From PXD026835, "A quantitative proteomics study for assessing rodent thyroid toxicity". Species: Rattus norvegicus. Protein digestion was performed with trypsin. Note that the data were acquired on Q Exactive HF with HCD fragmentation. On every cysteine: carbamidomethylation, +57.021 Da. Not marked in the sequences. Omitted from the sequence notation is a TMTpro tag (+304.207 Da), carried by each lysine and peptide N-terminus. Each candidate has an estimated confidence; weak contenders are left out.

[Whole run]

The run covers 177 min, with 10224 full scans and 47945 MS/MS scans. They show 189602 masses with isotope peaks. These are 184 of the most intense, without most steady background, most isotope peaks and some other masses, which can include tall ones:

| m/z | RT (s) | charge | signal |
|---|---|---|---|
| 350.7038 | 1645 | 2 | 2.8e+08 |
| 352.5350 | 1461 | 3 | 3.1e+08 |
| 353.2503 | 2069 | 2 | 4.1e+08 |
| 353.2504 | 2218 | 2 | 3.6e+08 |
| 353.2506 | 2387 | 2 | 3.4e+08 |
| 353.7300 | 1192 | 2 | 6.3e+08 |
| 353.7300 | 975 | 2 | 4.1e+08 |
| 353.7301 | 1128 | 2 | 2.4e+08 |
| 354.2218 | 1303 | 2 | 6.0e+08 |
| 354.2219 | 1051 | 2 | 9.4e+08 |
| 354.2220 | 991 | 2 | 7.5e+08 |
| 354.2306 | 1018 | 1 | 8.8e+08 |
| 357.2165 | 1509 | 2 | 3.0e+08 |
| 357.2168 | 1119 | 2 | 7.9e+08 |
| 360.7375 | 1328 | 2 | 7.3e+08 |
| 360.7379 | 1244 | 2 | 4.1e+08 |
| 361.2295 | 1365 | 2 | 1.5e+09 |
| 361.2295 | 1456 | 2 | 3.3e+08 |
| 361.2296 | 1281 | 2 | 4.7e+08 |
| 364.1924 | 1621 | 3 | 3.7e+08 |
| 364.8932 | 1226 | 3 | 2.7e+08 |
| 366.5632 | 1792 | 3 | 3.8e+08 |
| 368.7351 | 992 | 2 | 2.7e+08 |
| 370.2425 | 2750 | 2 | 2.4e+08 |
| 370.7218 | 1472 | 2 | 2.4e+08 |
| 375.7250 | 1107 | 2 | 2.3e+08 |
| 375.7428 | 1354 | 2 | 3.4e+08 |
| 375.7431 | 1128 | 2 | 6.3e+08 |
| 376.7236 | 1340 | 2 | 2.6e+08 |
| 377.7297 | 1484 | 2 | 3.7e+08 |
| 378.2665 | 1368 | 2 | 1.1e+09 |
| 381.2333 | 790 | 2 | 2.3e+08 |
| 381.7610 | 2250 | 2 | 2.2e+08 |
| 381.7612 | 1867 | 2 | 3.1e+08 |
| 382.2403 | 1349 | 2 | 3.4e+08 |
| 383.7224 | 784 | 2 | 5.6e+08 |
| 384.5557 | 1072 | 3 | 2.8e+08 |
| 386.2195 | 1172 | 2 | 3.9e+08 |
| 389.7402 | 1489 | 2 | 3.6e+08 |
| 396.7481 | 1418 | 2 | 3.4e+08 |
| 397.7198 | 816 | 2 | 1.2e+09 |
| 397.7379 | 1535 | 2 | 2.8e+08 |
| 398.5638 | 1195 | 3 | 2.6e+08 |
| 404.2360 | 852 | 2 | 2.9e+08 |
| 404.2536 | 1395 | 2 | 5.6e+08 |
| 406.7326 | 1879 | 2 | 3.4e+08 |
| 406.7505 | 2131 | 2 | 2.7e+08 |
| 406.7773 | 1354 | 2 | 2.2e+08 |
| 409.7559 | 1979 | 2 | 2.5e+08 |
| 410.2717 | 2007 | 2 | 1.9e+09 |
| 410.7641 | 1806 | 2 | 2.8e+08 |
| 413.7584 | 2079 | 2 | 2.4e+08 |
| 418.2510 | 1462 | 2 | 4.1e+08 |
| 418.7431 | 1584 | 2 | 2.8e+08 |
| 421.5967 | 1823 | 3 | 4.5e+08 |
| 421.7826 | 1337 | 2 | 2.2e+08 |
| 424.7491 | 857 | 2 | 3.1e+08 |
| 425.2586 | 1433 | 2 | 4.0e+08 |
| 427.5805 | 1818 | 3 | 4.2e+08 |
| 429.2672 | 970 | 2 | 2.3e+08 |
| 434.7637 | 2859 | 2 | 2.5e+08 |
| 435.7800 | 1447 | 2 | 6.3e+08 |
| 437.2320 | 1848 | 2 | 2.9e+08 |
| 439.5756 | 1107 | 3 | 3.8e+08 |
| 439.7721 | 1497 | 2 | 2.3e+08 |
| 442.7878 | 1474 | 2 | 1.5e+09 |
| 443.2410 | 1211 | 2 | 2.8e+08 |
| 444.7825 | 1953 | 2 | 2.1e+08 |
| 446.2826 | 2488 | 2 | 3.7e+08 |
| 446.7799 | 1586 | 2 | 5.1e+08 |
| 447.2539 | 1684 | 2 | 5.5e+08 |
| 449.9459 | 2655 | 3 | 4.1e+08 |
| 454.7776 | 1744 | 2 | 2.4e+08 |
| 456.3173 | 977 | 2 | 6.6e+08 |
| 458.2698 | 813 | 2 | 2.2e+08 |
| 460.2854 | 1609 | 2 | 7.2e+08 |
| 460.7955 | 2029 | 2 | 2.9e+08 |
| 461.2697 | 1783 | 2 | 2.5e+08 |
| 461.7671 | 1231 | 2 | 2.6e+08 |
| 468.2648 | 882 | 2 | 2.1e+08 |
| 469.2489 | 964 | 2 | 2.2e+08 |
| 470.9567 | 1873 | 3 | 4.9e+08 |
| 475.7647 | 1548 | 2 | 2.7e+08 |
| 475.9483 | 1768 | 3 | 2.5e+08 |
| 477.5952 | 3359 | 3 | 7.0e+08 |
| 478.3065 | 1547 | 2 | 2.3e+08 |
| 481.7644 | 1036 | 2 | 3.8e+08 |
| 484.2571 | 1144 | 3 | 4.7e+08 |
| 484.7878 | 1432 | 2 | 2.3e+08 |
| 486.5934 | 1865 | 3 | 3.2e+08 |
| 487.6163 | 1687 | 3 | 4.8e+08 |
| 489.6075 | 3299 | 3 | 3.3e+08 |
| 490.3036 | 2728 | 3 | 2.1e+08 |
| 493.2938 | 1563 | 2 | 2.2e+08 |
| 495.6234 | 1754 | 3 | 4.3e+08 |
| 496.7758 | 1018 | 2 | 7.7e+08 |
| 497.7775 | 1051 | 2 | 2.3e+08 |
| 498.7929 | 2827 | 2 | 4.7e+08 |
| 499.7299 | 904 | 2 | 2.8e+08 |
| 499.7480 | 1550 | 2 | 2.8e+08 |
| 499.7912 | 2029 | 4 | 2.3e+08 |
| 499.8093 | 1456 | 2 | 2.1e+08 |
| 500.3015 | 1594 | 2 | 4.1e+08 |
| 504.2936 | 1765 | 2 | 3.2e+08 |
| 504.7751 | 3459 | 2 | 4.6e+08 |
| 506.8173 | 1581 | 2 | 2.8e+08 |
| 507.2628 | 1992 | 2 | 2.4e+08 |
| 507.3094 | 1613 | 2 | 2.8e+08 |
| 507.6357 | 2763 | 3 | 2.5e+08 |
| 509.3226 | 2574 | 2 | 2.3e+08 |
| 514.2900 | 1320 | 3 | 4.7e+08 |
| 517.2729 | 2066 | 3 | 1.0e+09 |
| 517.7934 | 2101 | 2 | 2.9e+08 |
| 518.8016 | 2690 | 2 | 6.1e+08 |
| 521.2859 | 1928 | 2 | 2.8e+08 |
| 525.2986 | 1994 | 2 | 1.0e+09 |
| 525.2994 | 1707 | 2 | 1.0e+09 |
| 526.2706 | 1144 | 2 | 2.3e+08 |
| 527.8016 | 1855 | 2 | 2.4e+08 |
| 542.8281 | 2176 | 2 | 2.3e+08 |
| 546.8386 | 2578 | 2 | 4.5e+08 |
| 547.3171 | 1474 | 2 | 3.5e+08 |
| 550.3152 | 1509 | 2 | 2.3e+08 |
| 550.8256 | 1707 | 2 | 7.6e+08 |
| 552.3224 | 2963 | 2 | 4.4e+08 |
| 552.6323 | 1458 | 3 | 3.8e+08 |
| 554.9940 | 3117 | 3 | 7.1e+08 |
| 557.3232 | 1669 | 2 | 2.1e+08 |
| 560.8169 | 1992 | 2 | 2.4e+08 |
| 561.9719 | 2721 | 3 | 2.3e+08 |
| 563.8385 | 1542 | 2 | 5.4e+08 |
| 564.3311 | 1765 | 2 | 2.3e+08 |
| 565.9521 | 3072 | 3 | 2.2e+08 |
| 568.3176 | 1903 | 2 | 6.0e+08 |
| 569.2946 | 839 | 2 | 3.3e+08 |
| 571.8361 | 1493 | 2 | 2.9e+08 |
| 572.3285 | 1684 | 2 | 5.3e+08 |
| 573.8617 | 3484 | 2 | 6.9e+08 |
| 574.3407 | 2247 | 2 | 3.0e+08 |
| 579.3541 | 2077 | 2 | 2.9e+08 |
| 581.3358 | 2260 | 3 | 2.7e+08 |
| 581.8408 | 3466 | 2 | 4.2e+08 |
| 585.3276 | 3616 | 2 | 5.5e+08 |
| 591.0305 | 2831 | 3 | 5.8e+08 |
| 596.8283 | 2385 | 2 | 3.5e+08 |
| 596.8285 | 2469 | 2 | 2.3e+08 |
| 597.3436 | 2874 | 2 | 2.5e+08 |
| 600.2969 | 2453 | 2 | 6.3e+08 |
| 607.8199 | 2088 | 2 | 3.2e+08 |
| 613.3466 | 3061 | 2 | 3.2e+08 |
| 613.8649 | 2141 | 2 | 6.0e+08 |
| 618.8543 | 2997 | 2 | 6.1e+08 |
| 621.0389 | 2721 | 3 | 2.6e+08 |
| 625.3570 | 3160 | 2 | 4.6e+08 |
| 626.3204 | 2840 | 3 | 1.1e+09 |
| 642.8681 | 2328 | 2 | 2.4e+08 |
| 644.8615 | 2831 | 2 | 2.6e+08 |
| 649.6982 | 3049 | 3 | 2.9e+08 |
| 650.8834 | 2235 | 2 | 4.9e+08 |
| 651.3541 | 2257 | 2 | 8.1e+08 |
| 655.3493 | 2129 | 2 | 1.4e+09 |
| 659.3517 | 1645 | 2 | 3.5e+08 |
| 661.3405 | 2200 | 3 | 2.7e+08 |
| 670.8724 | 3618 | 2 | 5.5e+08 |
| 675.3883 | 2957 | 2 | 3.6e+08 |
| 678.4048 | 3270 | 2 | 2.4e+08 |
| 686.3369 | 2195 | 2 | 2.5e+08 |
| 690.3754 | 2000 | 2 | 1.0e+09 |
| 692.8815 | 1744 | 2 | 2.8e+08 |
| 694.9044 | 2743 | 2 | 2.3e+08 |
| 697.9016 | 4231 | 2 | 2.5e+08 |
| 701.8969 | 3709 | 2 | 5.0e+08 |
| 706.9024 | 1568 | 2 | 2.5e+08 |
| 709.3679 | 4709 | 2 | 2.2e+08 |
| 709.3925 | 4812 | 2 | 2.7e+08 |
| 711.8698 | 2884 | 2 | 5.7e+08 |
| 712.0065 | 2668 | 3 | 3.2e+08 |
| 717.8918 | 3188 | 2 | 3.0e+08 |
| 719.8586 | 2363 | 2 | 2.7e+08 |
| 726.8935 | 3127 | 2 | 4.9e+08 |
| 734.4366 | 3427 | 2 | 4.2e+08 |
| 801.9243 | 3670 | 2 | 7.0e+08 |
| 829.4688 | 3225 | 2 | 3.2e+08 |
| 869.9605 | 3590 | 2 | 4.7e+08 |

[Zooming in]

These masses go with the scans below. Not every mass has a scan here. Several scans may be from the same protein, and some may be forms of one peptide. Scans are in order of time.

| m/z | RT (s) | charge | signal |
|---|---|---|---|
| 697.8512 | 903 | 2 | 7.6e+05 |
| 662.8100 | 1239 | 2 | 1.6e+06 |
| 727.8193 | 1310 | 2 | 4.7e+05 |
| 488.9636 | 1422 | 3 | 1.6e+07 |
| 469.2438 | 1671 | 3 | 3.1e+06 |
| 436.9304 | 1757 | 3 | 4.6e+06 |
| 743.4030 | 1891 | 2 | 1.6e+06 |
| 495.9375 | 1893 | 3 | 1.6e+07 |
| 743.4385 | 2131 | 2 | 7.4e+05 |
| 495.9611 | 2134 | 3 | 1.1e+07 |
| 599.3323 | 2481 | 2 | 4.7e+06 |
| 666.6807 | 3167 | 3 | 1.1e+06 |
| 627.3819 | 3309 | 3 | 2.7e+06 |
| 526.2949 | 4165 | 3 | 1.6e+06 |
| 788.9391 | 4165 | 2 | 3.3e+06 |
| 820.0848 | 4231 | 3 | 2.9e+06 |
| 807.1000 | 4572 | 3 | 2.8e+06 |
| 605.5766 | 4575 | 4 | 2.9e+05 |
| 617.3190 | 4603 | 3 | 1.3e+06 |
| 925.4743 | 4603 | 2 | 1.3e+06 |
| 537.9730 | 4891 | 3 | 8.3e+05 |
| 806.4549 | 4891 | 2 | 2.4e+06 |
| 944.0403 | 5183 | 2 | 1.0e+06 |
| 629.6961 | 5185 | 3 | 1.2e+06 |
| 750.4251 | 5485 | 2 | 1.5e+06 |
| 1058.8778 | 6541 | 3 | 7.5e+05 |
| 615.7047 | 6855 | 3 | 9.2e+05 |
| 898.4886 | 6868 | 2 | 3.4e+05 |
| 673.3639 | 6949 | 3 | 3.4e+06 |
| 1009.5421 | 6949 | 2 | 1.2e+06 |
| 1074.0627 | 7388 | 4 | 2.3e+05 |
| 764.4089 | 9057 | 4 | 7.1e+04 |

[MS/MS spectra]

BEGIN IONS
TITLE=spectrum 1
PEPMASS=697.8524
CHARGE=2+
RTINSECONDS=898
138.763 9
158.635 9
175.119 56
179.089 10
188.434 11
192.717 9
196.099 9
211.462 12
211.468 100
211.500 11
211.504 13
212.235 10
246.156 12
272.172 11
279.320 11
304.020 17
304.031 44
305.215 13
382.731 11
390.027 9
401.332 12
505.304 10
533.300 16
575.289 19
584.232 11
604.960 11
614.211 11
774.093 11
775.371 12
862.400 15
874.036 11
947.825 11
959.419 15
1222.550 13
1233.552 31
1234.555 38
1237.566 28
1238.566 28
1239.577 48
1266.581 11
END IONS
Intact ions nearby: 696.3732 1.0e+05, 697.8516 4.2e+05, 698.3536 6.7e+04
Ranked matches:
#1 NNSAENNTAR: near certain
Fragment annotation:
175.119,y1
246.156,y2
305.215,whole tag
505.304,a2
533.300,b2
575.289,y5
775.371,y7
862.400,y8
959.419,y9-NH3

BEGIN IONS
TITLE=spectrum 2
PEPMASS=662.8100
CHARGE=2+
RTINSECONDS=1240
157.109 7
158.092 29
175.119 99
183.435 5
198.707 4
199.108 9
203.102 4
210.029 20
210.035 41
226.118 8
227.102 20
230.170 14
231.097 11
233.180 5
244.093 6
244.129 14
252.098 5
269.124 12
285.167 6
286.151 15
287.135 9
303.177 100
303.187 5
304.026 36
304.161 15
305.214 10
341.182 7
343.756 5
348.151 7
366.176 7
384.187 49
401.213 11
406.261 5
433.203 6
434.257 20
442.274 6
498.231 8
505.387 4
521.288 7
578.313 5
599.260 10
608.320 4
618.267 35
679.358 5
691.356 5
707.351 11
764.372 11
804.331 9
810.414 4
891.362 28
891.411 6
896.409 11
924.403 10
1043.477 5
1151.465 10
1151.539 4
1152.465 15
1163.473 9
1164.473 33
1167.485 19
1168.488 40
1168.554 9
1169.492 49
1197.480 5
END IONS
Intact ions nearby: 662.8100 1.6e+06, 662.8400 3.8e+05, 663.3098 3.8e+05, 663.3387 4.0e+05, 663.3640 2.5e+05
Ranked matches:
#1 ESGEGCPER: near certain
Fragment annotation:
157.109,y1-H2O
158.092,y1-NH3
175.119,y1
244.093,GEG internal
286.151,y2-H2O
287.135,y2-NH3
304.161,y2
305.214,whole tag
384.187,y3-NH3
401.213,y3
406.261,a1
434.257,b1
521.288,b2
578.313,b3
618.267,y5
679.358,a4
707.351,b4
764.372,b5
804.331,y7
891.362,y8
896.409,a6
924.403,b6

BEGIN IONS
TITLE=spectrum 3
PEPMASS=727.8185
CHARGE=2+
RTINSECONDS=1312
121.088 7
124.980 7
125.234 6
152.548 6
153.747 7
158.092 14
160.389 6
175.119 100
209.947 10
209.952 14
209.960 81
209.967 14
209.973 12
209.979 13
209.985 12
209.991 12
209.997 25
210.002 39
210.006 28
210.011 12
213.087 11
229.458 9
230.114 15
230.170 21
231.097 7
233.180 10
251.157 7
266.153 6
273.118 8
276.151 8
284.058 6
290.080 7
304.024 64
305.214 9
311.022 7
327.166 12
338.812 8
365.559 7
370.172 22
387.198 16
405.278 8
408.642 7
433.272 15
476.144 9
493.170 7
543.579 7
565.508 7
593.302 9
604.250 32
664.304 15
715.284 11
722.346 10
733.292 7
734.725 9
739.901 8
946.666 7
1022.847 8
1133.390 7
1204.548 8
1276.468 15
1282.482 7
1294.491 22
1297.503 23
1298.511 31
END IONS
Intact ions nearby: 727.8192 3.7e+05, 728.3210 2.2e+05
Ranked matches:
#1 QCEEGCPDR: very likely
Fragment annotation:
158.092,y1-NH3
175.119,y1
273.118,y2-NH3
305.214,whole tag
370.172,y3-NH3
387.198,y3
405.278,a1
433.272,b1
476.144,CEEG internal
593.302,b2
604.250,y5
715.284,y6-H2O
722.346,b3
733.292,y6

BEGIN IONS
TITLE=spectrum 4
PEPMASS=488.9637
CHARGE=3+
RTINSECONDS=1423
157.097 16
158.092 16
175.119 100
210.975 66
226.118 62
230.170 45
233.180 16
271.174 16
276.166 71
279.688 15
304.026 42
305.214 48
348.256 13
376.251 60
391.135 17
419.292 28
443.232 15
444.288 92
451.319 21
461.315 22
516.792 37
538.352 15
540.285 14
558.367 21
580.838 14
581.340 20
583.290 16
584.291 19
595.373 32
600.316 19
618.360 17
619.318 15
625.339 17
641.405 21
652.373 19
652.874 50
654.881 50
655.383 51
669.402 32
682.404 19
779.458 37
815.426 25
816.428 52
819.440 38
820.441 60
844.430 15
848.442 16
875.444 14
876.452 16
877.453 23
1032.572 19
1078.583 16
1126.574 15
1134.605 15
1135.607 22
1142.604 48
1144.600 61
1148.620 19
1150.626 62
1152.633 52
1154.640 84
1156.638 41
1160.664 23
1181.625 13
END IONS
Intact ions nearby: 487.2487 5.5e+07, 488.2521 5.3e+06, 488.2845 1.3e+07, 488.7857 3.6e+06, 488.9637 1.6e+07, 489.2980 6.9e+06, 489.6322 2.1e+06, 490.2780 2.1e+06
Ranked matches:
#1 RPQPSGSK: very likely
Fragment annotation:
271.174,b2-NH3^2+
279.688,b2^2+
305.214,whole tag
451.319,y1
461.315,b1
538.352,y2
558.367,b2
595.373,y3
669.402,b3-NH3
682.404,y4
779.458,y5

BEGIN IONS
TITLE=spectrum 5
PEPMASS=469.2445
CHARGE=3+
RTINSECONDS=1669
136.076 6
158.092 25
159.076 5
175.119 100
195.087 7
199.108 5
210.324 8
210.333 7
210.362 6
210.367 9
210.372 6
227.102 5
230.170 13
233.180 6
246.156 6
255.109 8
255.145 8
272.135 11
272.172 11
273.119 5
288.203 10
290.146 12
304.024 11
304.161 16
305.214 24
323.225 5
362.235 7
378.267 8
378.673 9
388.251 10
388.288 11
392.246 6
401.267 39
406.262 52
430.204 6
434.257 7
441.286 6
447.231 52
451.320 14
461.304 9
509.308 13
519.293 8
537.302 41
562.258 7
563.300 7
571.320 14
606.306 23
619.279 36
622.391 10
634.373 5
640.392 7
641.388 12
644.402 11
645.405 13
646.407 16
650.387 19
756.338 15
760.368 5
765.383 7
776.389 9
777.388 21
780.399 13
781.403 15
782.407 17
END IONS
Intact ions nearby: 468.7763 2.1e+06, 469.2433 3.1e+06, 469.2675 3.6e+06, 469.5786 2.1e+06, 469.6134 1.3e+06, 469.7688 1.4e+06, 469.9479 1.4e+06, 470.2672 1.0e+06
Ranked matches:
#1 TMLHGDGTNR: near certain
Fragment annotation:
158.092,y1-NH3
159.076,GT internal
175.119,y1
195.087,HG internal
272.135,y2-NH3
273.119,y5-NH3^2+
305.214,whole tag
378.267,a1
378.673,y7^2+
406.262,b1
430.204,y4-NH3
447.231,y4
509.308,a2
519.293,b2-H2O
537.302,b2
562.258,y5
619.279,y6
622.391,a3
650.387,b3
756.338,y7

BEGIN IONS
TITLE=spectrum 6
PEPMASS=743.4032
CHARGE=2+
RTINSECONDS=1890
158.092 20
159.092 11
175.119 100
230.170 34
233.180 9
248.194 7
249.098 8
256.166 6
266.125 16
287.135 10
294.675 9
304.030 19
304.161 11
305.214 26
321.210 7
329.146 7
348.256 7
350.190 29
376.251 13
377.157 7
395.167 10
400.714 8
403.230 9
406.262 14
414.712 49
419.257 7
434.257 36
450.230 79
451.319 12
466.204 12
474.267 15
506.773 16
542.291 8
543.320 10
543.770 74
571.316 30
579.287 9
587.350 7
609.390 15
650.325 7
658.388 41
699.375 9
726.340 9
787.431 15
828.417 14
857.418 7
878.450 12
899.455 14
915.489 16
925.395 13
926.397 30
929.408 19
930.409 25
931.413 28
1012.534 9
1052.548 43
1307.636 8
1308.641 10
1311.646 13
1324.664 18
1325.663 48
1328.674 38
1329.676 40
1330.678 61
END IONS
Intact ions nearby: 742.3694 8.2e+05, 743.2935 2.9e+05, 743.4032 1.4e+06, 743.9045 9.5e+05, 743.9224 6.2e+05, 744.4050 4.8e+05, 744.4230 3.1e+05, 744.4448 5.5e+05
Ranked matches:
#1 EHQEALAVER: near certain
Fragment annotation:
158.092,y1-NH3
175.119,y1
256.166,ALA internal
287.135,y2-NH3
304.161,y2
305.214,whole tag
329.146,QEA internal
377.157,HQE-H2O internal
395.167,HQE internal
403.230,y3
406.262,a1
434.257,b1
450.230,b5^2+
466.204,HQEA internal
474.267,y4
506.773,b6^2+
542.291,b7^2+
543.320,a2
571.316,b2
587.350,y5
658.388,y6
699.375,b3
787.431,y7
828.417,b4
899.455,b5
915.489,y8
1012.534,b6
1052.548,y9

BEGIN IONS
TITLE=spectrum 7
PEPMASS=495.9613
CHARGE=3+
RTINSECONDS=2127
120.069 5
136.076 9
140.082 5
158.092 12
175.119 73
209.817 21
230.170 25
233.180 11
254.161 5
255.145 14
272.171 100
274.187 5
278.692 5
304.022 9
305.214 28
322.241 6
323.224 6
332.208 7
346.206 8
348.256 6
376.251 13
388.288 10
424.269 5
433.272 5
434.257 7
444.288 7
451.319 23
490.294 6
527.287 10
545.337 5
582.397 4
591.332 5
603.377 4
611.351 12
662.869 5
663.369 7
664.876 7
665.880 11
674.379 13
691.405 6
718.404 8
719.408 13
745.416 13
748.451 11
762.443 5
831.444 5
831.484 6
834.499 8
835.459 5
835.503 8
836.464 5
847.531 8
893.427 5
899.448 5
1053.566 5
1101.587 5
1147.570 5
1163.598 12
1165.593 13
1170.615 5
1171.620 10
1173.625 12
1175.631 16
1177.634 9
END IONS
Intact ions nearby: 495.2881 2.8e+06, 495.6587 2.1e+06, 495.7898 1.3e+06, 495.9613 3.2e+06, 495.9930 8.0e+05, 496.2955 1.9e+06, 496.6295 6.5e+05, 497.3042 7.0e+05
Ranked matches:
#1 RTEALCK: very likely
Fragment annotation:
305.214,whole tag
346.206,b3^2+
451.319,y1
545.337,b2-NH3
611.351,y2
674.379,b3-NH3
691.405,b3
745.416,b4-NH3
762.443,b4

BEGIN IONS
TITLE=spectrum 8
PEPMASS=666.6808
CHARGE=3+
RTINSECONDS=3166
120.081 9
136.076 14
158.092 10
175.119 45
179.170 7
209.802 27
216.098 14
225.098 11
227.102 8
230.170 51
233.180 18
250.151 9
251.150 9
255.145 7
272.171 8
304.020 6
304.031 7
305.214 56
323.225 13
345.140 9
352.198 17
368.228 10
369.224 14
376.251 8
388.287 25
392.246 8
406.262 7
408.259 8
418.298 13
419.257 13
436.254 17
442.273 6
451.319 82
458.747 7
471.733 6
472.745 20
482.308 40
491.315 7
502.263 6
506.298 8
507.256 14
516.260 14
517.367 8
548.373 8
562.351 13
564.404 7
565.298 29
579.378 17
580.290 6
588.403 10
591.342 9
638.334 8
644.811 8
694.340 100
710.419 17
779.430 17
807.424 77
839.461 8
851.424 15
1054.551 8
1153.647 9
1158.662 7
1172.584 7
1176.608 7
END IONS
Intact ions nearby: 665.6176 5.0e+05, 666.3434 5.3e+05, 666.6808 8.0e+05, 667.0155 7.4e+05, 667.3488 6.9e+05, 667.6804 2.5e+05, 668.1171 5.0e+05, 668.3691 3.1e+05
Ranked matches:
#1 MEELHSQEMQK: near certain
Fragment annotation:
216.098,SQ internal
225.098,HS internal
251.150,LH internal
305.214,whole tag
345.140,SQE internal
408.259,a1
436.254,b1
451.319,y1
472.745,b5^2+
507.256,b6-H2O^2+
516.260,b6^2+
562.351,y2-NH3
565.298,b2
579.378,y2
580.290,b7^2+
644.811,b8^2+
694.340,b3
710.419,y3
779.430,a4
807.424,b4
839.461,y4
1054.551,y6

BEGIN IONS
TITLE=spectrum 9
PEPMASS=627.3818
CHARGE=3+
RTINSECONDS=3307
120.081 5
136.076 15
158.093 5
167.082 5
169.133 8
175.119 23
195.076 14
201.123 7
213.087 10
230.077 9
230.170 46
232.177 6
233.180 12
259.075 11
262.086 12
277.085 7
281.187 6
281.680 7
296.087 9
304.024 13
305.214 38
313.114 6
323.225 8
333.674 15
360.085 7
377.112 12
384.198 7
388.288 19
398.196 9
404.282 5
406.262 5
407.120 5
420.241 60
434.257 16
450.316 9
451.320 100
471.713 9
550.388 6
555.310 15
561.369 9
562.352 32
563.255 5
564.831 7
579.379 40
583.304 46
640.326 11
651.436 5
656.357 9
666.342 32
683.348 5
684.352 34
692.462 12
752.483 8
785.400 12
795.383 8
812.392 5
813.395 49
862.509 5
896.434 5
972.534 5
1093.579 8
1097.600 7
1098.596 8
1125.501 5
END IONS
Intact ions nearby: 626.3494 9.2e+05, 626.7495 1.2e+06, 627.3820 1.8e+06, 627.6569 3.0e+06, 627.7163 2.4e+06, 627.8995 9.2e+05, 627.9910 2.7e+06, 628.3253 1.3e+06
Ranked matches:
#1 EKFDTTVK: near certain
Fragment annotation:
120.081,imm F
305.214,whole tag
406.262,a1
434.257,b1
451.320,y1
550.388,y2
564.831,b4^2+
651.436,y3
752.483,y4

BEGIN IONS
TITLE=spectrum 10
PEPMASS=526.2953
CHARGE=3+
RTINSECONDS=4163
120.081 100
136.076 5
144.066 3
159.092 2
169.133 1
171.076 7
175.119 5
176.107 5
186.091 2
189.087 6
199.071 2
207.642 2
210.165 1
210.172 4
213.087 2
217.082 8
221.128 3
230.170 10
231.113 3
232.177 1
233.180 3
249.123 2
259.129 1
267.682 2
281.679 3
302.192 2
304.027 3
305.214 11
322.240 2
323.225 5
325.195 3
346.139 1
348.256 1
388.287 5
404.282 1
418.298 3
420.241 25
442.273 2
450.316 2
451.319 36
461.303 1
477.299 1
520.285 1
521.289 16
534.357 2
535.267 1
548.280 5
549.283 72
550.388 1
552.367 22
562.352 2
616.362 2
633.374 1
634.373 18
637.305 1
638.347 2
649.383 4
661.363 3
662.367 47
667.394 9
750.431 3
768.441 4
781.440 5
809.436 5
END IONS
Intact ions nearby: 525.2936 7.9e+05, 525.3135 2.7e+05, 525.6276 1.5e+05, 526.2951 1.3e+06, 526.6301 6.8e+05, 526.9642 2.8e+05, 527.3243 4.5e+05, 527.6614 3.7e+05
Ranked matches:
#1 DELFTDTK: near certain
Fragment annotation:
120.081,imm F
189.087,TD-CO internal
199.071,TD-H2O internal
217.082,TD internal
221.128,FT-CO internal
231.113,FT-H2O internal
249.123,FT internal
267.682,y2-H2O^2+
305.214,whole tag
325.195,y3-H2O^2+
420.241,b1
451.319,y1
521.289,a2
534.357,y2-H2O
549.283,b2
552.367,y2
634.373,a3
649.383,y3-H2O
662.367,b3
667.394,y3
750.431,y4-H2O
768.441,y4
781.440,a4
809.436,b4

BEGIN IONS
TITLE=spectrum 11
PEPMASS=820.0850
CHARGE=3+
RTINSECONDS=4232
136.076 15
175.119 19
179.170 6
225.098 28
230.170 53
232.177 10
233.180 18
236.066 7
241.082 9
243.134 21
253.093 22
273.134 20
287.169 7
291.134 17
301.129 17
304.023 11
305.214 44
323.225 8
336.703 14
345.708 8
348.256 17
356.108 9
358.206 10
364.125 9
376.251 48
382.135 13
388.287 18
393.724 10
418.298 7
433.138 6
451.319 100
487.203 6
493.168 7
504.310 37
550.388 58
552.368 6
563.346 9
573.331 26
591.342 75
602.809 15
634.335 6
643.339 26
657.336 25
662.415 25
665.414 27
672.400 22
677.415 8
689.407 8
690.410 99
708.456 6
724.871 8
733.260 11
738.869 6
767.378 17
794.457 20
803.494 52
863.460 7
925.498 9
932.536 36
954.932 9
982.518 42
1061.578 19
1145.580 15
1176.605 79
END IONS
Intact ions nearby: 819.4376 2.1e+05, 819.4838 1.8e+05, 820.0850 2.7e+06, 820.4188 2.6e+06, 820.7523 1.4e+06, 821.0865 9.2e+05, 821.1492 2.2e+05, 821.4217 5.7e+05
Ranked matches:
#1 AQSVLEEDHYGMEDVK: near certain
Fragment annotation:
136.076,imm Y
225.098,DH-CO internal
243.134,LE internal
253.093,DH internal
273.134,HY-CO internal
301.129,HY internal
305.214,whole tag
348.256,a1
364.125,EDH-H2O internal
376.251,b1
382.135,EDH internal
433.138,GMED internal
451.319,y1
487.203,LEED internal
504.310,b2
550.388,y2
563.346,a3
573.331,b3-H2O
591.342,b3
657.336,b9^2+
662.415,a4
665.414,y3
672.400,b4-H2O
690.410,b4
738.869,b10^2+
767.378,b11^2+
794.457,y4
803.494,b5
925.498,y5
932.536,b6
954.932,b14^2+
982.518,y6
1061.578,b7
1145.580,y7
1176.605,b8

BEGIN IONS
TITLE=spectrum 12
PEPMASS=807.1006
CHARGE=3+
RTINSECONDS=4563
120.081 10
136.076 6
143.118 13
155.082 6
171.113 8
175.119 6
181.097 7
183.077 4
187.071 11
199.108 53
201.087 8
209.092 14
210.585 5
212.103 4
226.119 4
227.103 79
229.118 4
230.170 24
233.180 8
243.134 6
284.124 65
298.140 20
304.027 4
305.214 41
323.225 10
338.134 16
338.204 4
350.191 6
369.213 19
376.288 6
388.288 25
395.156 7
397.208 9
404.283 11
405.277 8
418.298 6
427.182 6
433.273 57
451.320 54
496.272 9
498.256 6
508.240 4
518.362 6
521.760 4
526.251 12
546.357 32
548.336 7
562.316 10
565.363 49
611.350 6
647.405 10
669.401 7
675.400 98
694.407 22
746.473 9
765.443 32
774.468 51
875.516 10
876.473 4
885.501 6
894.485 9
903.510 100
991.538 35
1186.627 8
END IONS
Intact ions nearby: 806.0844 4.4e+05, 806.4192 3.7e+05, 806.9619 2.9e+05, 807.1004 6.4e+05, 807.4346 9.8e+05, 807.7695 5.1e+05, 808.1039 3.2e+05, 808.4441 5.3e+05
Ranked matches:
#1 QLEVEPEGLEPEAENK: near certain
Fragment annotation:
143.118,GL-CO internal
171.113,GL internal
183.077,EA-H2O internal
187.071,EG internal
199.108,EP-CO internal
201.087,EA internal
209.092,EP-H2O internal
227.103,EP internal
229.118,EV internal
243.134,LE internal
284.124,PEG internal
298.140,PEA internal
305.214,whole tag
397.208,PEGL internal
405.277,a1
427.182,EPEA internal
433.273,b1
451.320,y1
496.272,y6^2+
518.362,a2
526.251,PEGLE internal
546.357,b2
548.336,y2-NH3
565.363,y2
647.405,a3
675.400,b3
694.407,y3
746.473,a4
765.443,y4
774.468,b4
875.516,a5
876.473,y5-H2O
885.501,b5-H2O
894.485,y5
903.510,b5
991.538,y6
1186.627,b8

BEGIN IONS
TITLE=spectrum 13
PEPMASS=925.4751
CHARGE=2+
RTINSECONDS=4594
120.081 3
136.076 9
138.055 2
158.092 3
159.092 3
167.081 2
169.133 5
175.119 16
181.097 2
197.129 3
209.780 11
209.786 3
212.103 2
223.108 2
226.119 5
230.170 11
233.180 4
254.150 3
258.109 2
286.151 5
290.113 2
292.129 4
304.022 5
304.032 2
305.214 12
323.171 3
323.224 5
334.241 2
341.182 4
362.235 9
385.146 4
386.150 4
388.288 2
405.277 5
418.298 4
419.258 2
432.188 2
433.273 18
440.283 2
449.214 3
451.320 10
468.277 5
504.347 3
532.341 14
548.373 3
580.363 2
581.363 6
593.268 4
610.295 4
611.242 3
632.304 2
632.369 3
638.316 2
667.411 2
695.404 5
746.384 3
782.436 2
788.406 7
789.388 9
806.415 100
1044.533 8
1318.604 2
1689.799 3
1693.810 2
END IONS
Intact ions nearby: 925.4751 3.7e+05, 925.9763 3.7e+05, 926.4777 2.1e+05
Ranked matches:
#1 GAVYSFDPVGSYQR: near certain
Fragment annotation:
120.081,imm F
136.076,imm Y
158.092,y1-NH3
169.133,PV-CO internal
175.119,y1
197.129,PV internal
254.150,PVG internal
286.151,y2-NH3
292.129,YQ internal
305.214,whole tag
334.241,a1
341.182,PVGS internal
362.235,b1
405.277,a2
433.273,b2
449.214,y3-NH3
504.347,a3
532.341,b3
593.268,y5-NH3
610.295,y5
632.304,PVGSYQ internal
667.411,a4
695.404,b4
782.436,b5
788.406,y7-H2O
789.388,y7-NH3
806.415,y7
1044.533,b7
1318.604,y11

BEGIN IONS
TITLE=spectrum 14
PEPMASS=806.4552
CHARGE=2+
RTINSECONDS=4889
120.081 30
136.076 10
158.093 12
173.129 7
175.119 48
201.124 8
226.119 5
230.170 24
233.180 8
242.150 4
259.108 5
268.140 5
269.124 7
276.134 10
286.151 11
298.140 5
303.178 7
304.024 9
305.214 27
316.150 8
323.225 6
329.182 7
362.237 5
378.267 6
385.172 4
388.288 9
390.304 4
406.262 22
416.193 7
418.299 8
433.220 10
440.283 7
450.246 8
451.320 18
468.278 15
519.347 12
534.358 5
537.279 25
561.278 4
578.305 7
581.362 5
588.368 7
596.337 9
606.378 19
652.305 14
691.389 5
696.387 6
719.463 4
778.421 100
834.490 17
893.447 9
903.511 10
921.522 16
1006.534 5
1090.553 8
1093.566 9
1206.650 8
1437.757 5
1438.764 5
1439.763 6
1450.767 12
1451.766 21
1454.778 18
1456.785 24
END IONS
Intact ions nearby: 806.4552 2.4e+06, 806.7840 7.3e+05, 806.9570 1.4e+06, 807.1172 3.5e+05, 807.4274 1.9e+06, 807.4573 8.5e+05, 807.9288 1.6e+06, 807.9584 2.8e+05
Ranked matches:
#1 TLSIDSIQFQR: near certain
Fragment annotation:
120.081,imm F
158.093,y1-NH3
173.129,LS-CO internal
175.119,y1
201.124,LS internal
242.150,IQ internal
276.134,QF internal
286.151,y2-NH3
298.140,SID-H2O internal
303.178,y2
305.214,whole tag
316.150,SID internal
329.182,SIQ internal
378.267,a1
406.262,b1
433.220,y3-NH3
450.246,y3
519.347,b2
561.278,y4-NH3
578.305,y4
588.368,b3-H2O
606.378,b3
691.389,y5
719.463,b4
778.421,y6
834.490,b5
893.447,y7
903.511,b6-H2O
921.522,b6
1006.534,y8
1093.566,y9
1206.650,y10

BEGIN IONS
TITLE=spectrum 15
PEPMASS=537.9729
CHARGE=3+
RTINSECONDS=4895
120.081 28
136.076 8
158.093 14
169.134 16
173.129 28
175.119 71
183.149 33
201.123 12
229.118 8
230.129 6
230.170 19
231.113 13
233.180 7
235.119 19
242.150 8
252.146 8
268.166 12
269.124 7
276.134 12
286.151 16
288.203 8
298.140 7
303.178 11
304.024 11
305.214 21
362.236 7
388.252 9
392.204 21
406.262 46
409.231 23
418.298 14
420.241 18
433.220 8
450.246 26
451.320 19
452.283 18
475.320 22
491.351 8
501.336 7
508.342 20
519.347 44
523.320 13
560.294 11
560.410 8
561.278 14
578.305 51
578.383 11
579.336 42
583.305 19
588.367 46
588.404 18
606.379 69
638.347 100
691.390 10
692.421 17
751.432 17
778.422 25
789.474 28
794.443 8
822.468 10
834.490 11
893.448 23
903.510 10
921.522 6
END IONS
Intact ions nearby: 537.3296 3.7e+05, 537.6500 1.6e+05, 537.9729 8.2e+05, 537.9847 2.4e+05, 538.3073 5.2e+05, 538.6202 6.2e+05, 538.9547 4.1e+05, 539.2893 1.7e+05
Same neutral mass as scan 14, in a different charge state and at about the same time. The peaks in common include scan 14's b6, y1, y2, y3, y4, y5, y6 and y7.
Ranked matches:
#1 TLSIDSIQFQR: near certain
Fragment annotation:
120.081,imm F
158.093,y1-NH3
173.129,LS-CO internal
175.119,y1
201.123,LS internal
229.118,ID internal
242.150,IQ internal
276.134,QF internal
286.151,y2-NH3
303.178,y2
305.214,whole tag
406.262,b1
433.220,y3-NH3
450.246,y3
491.351,a2
501.336,b2-H2O
519.347,b2
560.294,y4-H2O
561.278,y4-NH3
578.305,y4
578.383,a3
588.367,b3-H2O
606.379,b3
691.390,y5
778.422,y6
834.490,b5
893.448,y7
903.510,b6-H2O
921.522,b6

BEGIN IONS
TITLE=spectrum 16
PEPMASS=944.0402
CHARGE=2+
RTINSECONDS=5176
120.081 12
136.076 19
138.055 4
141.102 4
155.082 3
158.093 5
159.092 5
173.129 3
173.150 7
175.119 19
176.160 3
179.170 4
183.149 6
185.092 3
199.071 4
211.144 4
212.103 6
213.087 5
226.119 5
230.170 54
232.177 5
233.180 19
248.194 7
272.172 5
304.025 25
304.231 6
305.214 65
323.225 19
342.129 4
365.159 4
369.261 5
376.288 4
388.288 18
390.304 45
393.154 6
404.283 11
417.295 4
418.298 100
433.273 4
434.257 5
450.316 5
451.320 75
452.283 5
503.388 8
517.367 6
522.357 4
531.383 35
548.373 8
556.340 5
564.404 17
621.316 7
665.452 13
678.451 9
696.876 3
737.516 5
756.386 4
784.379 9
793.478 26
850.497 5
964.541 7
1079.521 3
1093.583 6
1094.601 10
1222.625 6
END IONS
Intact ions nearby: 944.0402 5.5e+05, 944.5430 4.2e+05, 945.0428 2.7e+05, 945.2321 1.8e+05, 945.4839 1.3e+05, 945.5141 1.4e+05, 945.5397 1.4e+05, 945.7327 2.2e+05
Ranked matches:
#1 LIFDGNEETLK: near certain
Fragment annotation:
120.081,imm F
305.214,whole tag
390.304,a1
418.298,b1
451.320,y1
503.388,a2
531.383,b2
564.404,y2
665.452,y3
678.451,b3
793.478,b4
850.497,b5
964.541,b6
1093.583,b7
1094.601,y7
1222.625,b8

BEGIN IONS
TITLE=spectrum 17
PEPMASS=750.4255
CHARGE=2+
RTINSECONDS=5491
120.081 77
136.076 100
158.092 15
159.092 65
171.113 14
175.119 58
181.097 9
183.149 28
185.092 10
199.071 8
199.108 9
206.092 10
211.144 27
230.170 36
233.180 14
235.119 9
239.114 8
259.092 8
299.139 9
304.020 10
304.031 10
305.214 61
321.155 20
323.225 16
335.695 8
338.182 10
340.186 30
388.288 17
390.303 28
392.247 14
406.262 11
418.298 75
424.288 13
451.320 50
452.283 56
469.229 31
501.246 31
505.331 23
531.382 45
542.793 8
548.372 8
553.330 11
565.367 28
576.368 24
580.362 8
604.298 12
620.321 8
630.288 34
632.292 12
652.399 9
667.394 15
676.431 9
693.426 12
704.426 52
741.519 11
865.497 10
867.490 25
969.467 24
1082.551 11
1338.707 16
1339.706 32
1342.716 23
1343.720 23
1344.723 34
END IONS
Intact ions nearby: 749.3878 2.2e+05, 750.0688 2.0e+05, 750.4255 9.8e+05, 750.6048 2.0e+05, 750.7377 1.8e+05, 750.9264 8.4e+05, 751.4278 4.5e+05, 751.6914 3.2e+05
Ranked matches:
#1 LLPLEEYYR: near certain
Fragment annotation:
136.076,imm Y
158.092,y1-NH3
175.119,y1
305.214,whole tag
321.155,y2-NH3
338.182,y2
340.186,PLE internal
390.303,a1
418.298,b1
469.229,PLEE internal
501.246,y3
531.382,b2
630.288,y4
632.292,PLEEY internal
741.519,b4
969.467,y7
1082.551,y8

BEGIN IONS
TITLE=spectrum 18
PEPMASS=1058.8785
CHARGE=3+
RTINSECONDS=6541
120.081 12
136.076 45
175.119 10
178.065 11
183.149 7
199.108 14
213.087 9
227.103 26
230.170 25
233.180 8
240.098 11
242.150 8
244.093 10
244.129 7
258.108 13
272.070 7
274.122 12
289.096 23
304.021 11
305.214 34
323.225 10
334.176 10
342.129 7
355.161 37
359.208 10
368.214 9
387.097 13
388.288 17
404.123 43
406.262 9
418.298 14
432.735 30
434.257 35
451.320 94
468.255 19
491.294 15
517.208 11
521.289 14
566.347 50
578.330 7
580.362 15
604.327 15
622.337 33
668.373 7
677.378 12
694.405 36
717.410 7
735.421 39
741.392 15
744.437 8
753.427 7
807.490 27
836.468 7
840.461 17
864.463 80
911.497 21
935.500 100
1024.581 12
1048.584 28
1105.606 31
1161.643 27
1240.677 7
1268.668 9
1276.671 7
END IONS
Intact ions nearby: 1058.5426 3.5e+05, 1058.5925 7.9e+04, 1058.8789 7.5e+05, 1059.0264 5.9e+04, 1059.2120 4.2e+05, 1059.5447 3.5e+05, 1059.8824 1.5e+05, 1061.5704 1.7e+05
Ranked matches:
#1 TDLTEIQCDMSDVNSKYDK: likely
#2 TDTLEIQCDMSDVNSKYDK: long shot
Two adjacent residues could be the other way round.
Fragment annotation (best match):
136.076,imm Y
305.214,whole tag
404.123,QCD internal
406.262,b1
451.320,y1
517.208,IQCD internal
521.289,b2
566.347,y2
717.410,b4-H2O
735.421,b4
836.468,a5
864.463,b5
1105.606,b7

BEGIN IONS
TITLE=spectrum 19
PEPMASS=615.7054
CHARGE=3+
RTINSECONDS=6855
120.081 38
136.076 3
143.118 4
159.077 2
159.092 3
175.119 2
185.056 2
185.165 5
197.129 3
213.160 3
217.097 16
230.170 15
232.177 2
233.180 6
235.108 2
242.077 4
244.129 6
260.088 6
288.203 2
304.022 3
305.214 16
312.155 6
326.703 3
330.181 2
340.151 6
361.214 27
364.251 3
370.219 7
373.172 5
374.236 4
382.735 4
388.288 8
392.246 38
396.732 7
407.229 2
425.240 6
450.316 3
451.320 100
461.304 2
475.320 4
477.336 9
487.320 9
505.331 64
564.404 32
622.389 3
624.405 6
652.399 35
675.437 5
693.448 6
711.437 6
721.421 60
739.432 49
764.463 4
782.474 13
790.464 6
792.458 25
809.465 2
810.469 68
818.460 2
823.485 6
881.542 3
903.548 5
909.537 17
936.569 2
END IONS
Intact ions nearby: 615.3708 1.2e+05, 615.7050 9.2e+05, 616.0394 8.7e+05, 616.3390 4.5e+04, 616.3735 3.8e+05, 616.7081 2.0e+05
Ranked matches:
#1 SLFSSRVAEIK: likely
Fragment annotation:
120.081,imm F
217.097,FS-H2O internal
235.108,FS internal
305.214,whole tag
364.251,a1
374.236,y4-NH3^2+
392.246,b1
451.320,y1
477.336,a2
487.320,b2-H2O
505.331,b2
564.404,y2
624.405,a3
652.399,b3
675.437,y3-H2O
693.448,y3
711.437,a4
721.421,b4-H2O
739.432,b4

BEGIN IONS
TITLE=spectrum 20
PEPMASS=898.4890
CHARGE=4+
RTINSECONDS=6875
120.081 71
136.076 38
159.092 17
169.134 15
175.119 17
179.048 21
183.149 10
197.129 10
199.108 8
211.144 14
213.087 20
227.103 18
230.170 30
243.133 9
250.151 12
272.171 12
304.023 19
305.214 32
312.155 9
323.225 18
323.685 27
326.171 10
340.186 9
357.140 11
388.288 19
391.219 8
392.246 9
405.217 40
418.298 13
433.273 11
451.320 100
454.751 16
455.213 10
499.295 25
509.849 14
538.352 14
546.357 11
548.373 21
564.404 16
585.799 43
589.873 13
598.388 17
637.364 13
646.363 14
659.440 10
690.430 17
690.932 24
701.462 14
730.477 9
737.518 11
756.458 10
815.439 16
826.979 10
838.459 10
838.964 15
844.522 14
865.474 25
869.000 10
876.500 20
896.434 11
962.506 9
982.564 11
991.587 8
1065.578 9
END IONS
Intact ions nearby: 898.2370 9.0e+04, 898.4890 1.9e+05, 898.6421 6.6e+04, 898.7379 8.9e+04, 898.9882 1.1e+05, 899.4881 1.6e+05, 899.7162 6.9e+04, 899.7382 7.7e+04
Ranked matches:
#1 GHFYVFDVLDQDGNIVNPLEIQAHLK with an M+1 precursor: very likely
Fragment annotation:
120.081,imm F
136.076,imm Y
250.151,b2^2+
305.214,whole tag
323.685,b3^2+
340.186,PLE internal
405.217,b4^2+
451.320,y1
454.751,b5^2+
499.295,b2
564.404,y2
585.799,b7^2+
646.363,b3
701.462,y3

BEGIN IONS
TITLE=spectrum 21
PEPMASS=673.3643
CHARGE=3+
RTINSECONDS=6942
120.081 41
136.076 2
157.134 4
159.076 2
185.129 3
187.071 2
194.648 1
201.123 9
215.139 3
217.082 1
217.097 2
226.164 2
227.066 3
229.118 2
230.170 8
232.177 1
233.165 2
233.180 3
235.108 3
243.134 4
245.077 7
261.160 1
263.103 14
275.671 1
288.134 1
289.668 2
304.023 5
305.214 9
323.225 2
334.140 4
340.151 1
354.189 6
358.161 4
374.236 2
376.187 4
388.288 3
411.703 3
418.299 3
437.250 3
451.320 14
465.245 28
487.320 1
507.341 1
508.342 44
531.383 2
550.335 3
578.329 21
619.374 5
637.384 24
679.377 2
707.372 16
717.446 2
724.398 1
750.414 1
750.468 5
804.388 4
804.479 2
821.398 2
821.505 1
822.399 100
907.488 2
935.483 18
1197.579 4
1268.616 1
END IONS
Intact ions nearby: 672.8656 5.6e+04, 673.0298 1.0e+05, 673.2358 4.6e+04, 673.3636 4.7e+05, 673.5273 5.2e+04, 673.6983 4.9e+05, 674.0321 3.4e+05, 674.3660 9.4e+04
Ranked matches:
#1 CLEDIFDALEGK: near certain
Fragment annotation:
120.081,imm F
157.134,AL-CO internal
159.076,DA-CO internal
185.129,AL internal
187.071,DA internal
201.123,DI-CO internal
215.139,LE-CO internal
217.082,ED-CO internal
226.164,y1^2+
227.066,ED-H2O internal
229.118,DI internal
233.165,IF-CO internal
235.108,FD-CO internal
243.134,LE internal
245.077,ED internal
261.160,IF internal
263.103,FD internal
305.214,whole tag
334.140,FDA internal
340.151,LED-H2O internal
358.161,LED internal
376.187,DIF internal
437.250,a1
451.320,y1
465.245,b1
508.342,y2
550.335,a2
578.329,b2
619.374,y3-H2O
637.384,y3
679.377,a3
707.372,b3
750.468,y4
804.388,b4-H2O
804.479,y5-NH3
821.505,y5
822.399,b4
907.488,a5
935.483,b5
1197.579,b7
1268.616,b8

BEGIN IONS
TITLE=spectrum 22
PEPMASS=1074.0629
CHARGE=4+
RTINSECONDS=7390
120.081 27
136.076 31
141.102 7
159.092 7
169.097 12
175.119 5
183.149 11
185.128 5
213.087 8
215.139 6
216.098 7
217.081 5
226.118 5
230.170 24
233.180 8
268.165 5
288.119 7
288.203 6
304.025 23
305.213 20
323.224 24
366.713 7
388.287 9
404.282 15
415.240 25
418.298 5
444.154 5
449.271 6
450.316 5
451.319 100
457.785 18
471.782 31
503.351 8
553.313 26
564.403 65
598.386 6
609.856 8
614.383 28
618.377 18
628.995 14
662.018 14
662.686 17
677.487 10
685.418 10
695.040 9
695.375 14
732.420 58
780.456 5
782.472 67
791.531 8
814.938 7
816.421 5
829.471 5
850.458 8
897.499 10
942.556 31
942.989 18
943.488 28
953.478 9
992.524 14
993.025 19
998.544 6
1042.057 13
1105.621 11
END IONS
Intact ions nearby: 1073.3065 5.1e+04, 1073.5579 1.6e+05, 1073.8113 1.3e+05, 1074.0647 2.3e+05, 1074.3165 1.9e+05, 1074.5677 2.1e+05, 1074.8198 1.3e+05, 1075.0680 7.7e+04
Ranked matches:
#1 VVDNPIYLSDMGAALTGAESHELQDVLEETNILK: very likely
Fragment annotation:
136.076,imm Y
288.119,AES internal
305.213,whole tag
404.282,b1
451.319,y1
503.351,b2
564.403,y2
618.377,b3
677.487,y3
732.420,b4
791.531,y4
829.471,b5
942.556,b6
1105.621,b7

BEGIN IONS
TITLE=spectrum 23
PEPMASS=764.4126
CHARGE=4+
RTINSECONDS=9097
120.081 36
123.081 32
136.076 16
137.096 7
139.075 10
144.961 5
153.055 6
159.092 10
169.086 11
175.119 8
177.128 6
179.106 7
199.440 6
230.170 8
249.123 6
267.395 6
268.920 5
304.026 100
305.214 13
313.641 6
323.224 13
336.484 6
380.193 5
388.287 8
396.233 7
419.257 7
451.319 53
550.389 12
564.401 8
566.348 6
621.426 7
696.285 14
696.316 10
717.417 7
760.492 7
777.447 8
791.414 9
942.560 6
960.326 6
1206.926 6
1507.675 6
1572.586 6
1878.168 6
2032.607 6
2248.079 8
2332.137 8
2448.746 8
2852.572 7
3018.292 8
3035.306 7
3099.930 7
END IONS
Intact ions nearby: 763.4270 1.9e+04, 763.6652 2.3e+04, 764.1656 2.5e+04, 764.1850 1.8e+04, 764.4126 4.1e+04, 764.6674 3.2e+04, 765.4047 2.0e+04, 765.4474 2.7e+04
Ranked matches: not identified

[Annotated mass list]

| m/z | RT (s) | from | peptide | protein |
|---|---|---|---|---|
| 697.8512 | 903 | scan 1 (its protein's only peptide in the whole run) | NNSAENNTAR | Igbp1 (rests on one peptide) |
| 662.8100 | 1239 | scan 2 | ESGEGCPER | Htatsf1 |
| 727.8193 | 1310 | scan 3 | QCEEGCPDR | Htatsf1 |
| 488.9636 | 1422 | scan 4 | RPQPSGSK | Lonp1 |
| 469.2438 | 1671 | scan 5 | TMLHGDGTNR | Cpt2 |
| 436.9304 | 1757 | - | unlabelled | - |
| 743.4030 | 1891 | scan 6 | EHQEALAVER | Lonp1 |
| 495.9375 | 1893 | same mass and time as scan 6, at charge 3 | EHQEALAVER | Lonp1 |
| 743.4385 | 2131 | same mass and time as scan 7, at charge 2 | RTEALCK | Cpt2 |
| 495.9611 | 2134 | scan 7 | RTEALCK | Cpt2 |
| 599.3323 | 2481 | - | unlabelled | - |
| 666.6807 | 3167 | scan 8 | MEELHSQEMQK | Sfpq |
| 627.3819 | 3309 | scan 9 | EKFDTTVK | Cpt2 |
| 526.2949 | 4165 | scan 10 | DELFTDTK | Cpt2 |
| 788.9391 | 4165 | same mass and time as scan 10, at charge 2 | DELFTDTK | Cpt2 |
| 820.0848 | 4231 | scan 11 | AQSVLEEDHYGMEDVK | Lonp1 |
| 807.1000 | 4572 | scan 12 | QLEVEPEGLEPEAENK | Lonp1 |
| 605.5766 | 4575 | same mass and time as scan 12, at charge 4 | QLEVEPEGLEPEAENK | Lonp1 |
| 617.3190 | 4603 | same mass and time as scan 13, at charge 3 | GAVYSFDPVGSYQR | Psmb1 |
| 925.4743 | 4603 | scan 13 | GAVYSFDPVGSYQR | Psmb1 |
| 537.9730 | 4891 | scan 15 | TLSIDSIQFQR | Cpt2 |
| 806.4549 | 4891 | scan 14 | TLSIDSIQFQR | Cpt2 |
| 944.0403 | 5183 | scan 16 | LIFDGNEETLK | Cpt2 |
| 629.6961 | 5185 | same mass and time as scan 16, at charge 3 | LIFDGNEETLK | Cpt2 |
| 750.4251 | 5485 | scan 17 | LLPLEEYYR | Ehd3 |
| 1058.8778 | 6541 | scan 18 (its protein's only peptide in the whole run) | TDLTEIQCDMSDVNSKYDK (uncertain) | Macf1, if the peptide is right (rests on one peptide) |
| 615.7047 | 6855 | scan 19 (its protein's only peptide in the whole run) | SLFSSRVAEIK (uncertain) | Smg1, if the peptide is right (rests on one peptide) |
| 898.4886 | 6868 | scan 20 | GHFYVFDVLDQDGNIVNPLEIQAHLK with an M+1 precursor | Cpt2 |
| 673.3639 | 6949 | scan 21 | CLEDIFDALEGK | Cpt2 |
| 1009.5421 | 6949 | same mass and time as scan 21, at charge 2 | CLEDIFDALEGK | Cpt2 |
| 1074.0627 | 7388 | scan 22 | VVDNPIYLSDMGAALTGAESHELQDVLEETNILK | Lonp1 |
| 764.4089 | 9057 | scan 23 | unlabelled | - |

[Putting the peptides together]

- Scans 2 and 3: 2 peptides of 17S U2 SnRNP complex component HTATSF1 (Htatsf1, A6KSQ2). These scans cover residues 472-480 and 490-498 of its 776 residues.
- Scans 4, 6, 11, 12 and 22: 5 peptides of Lon protease homolog, mitochondrial (Lonp1, Q924S5). These scans cover residues 207-222, 314-347, 473-488, 776-783 and 941-950 of its 950 residues.
- Scans 5, 7, 9, 10, 14, 15, 16, 20 and 21: 8 peptides of Carnitine O-palmitoyltransferase 2, mitochondrial (Cpt2, P18886). These scans cover residues 79-85, 232-239, 249-274, 306-316, 341-350, 432-450 and 643-654 of its 658 residues.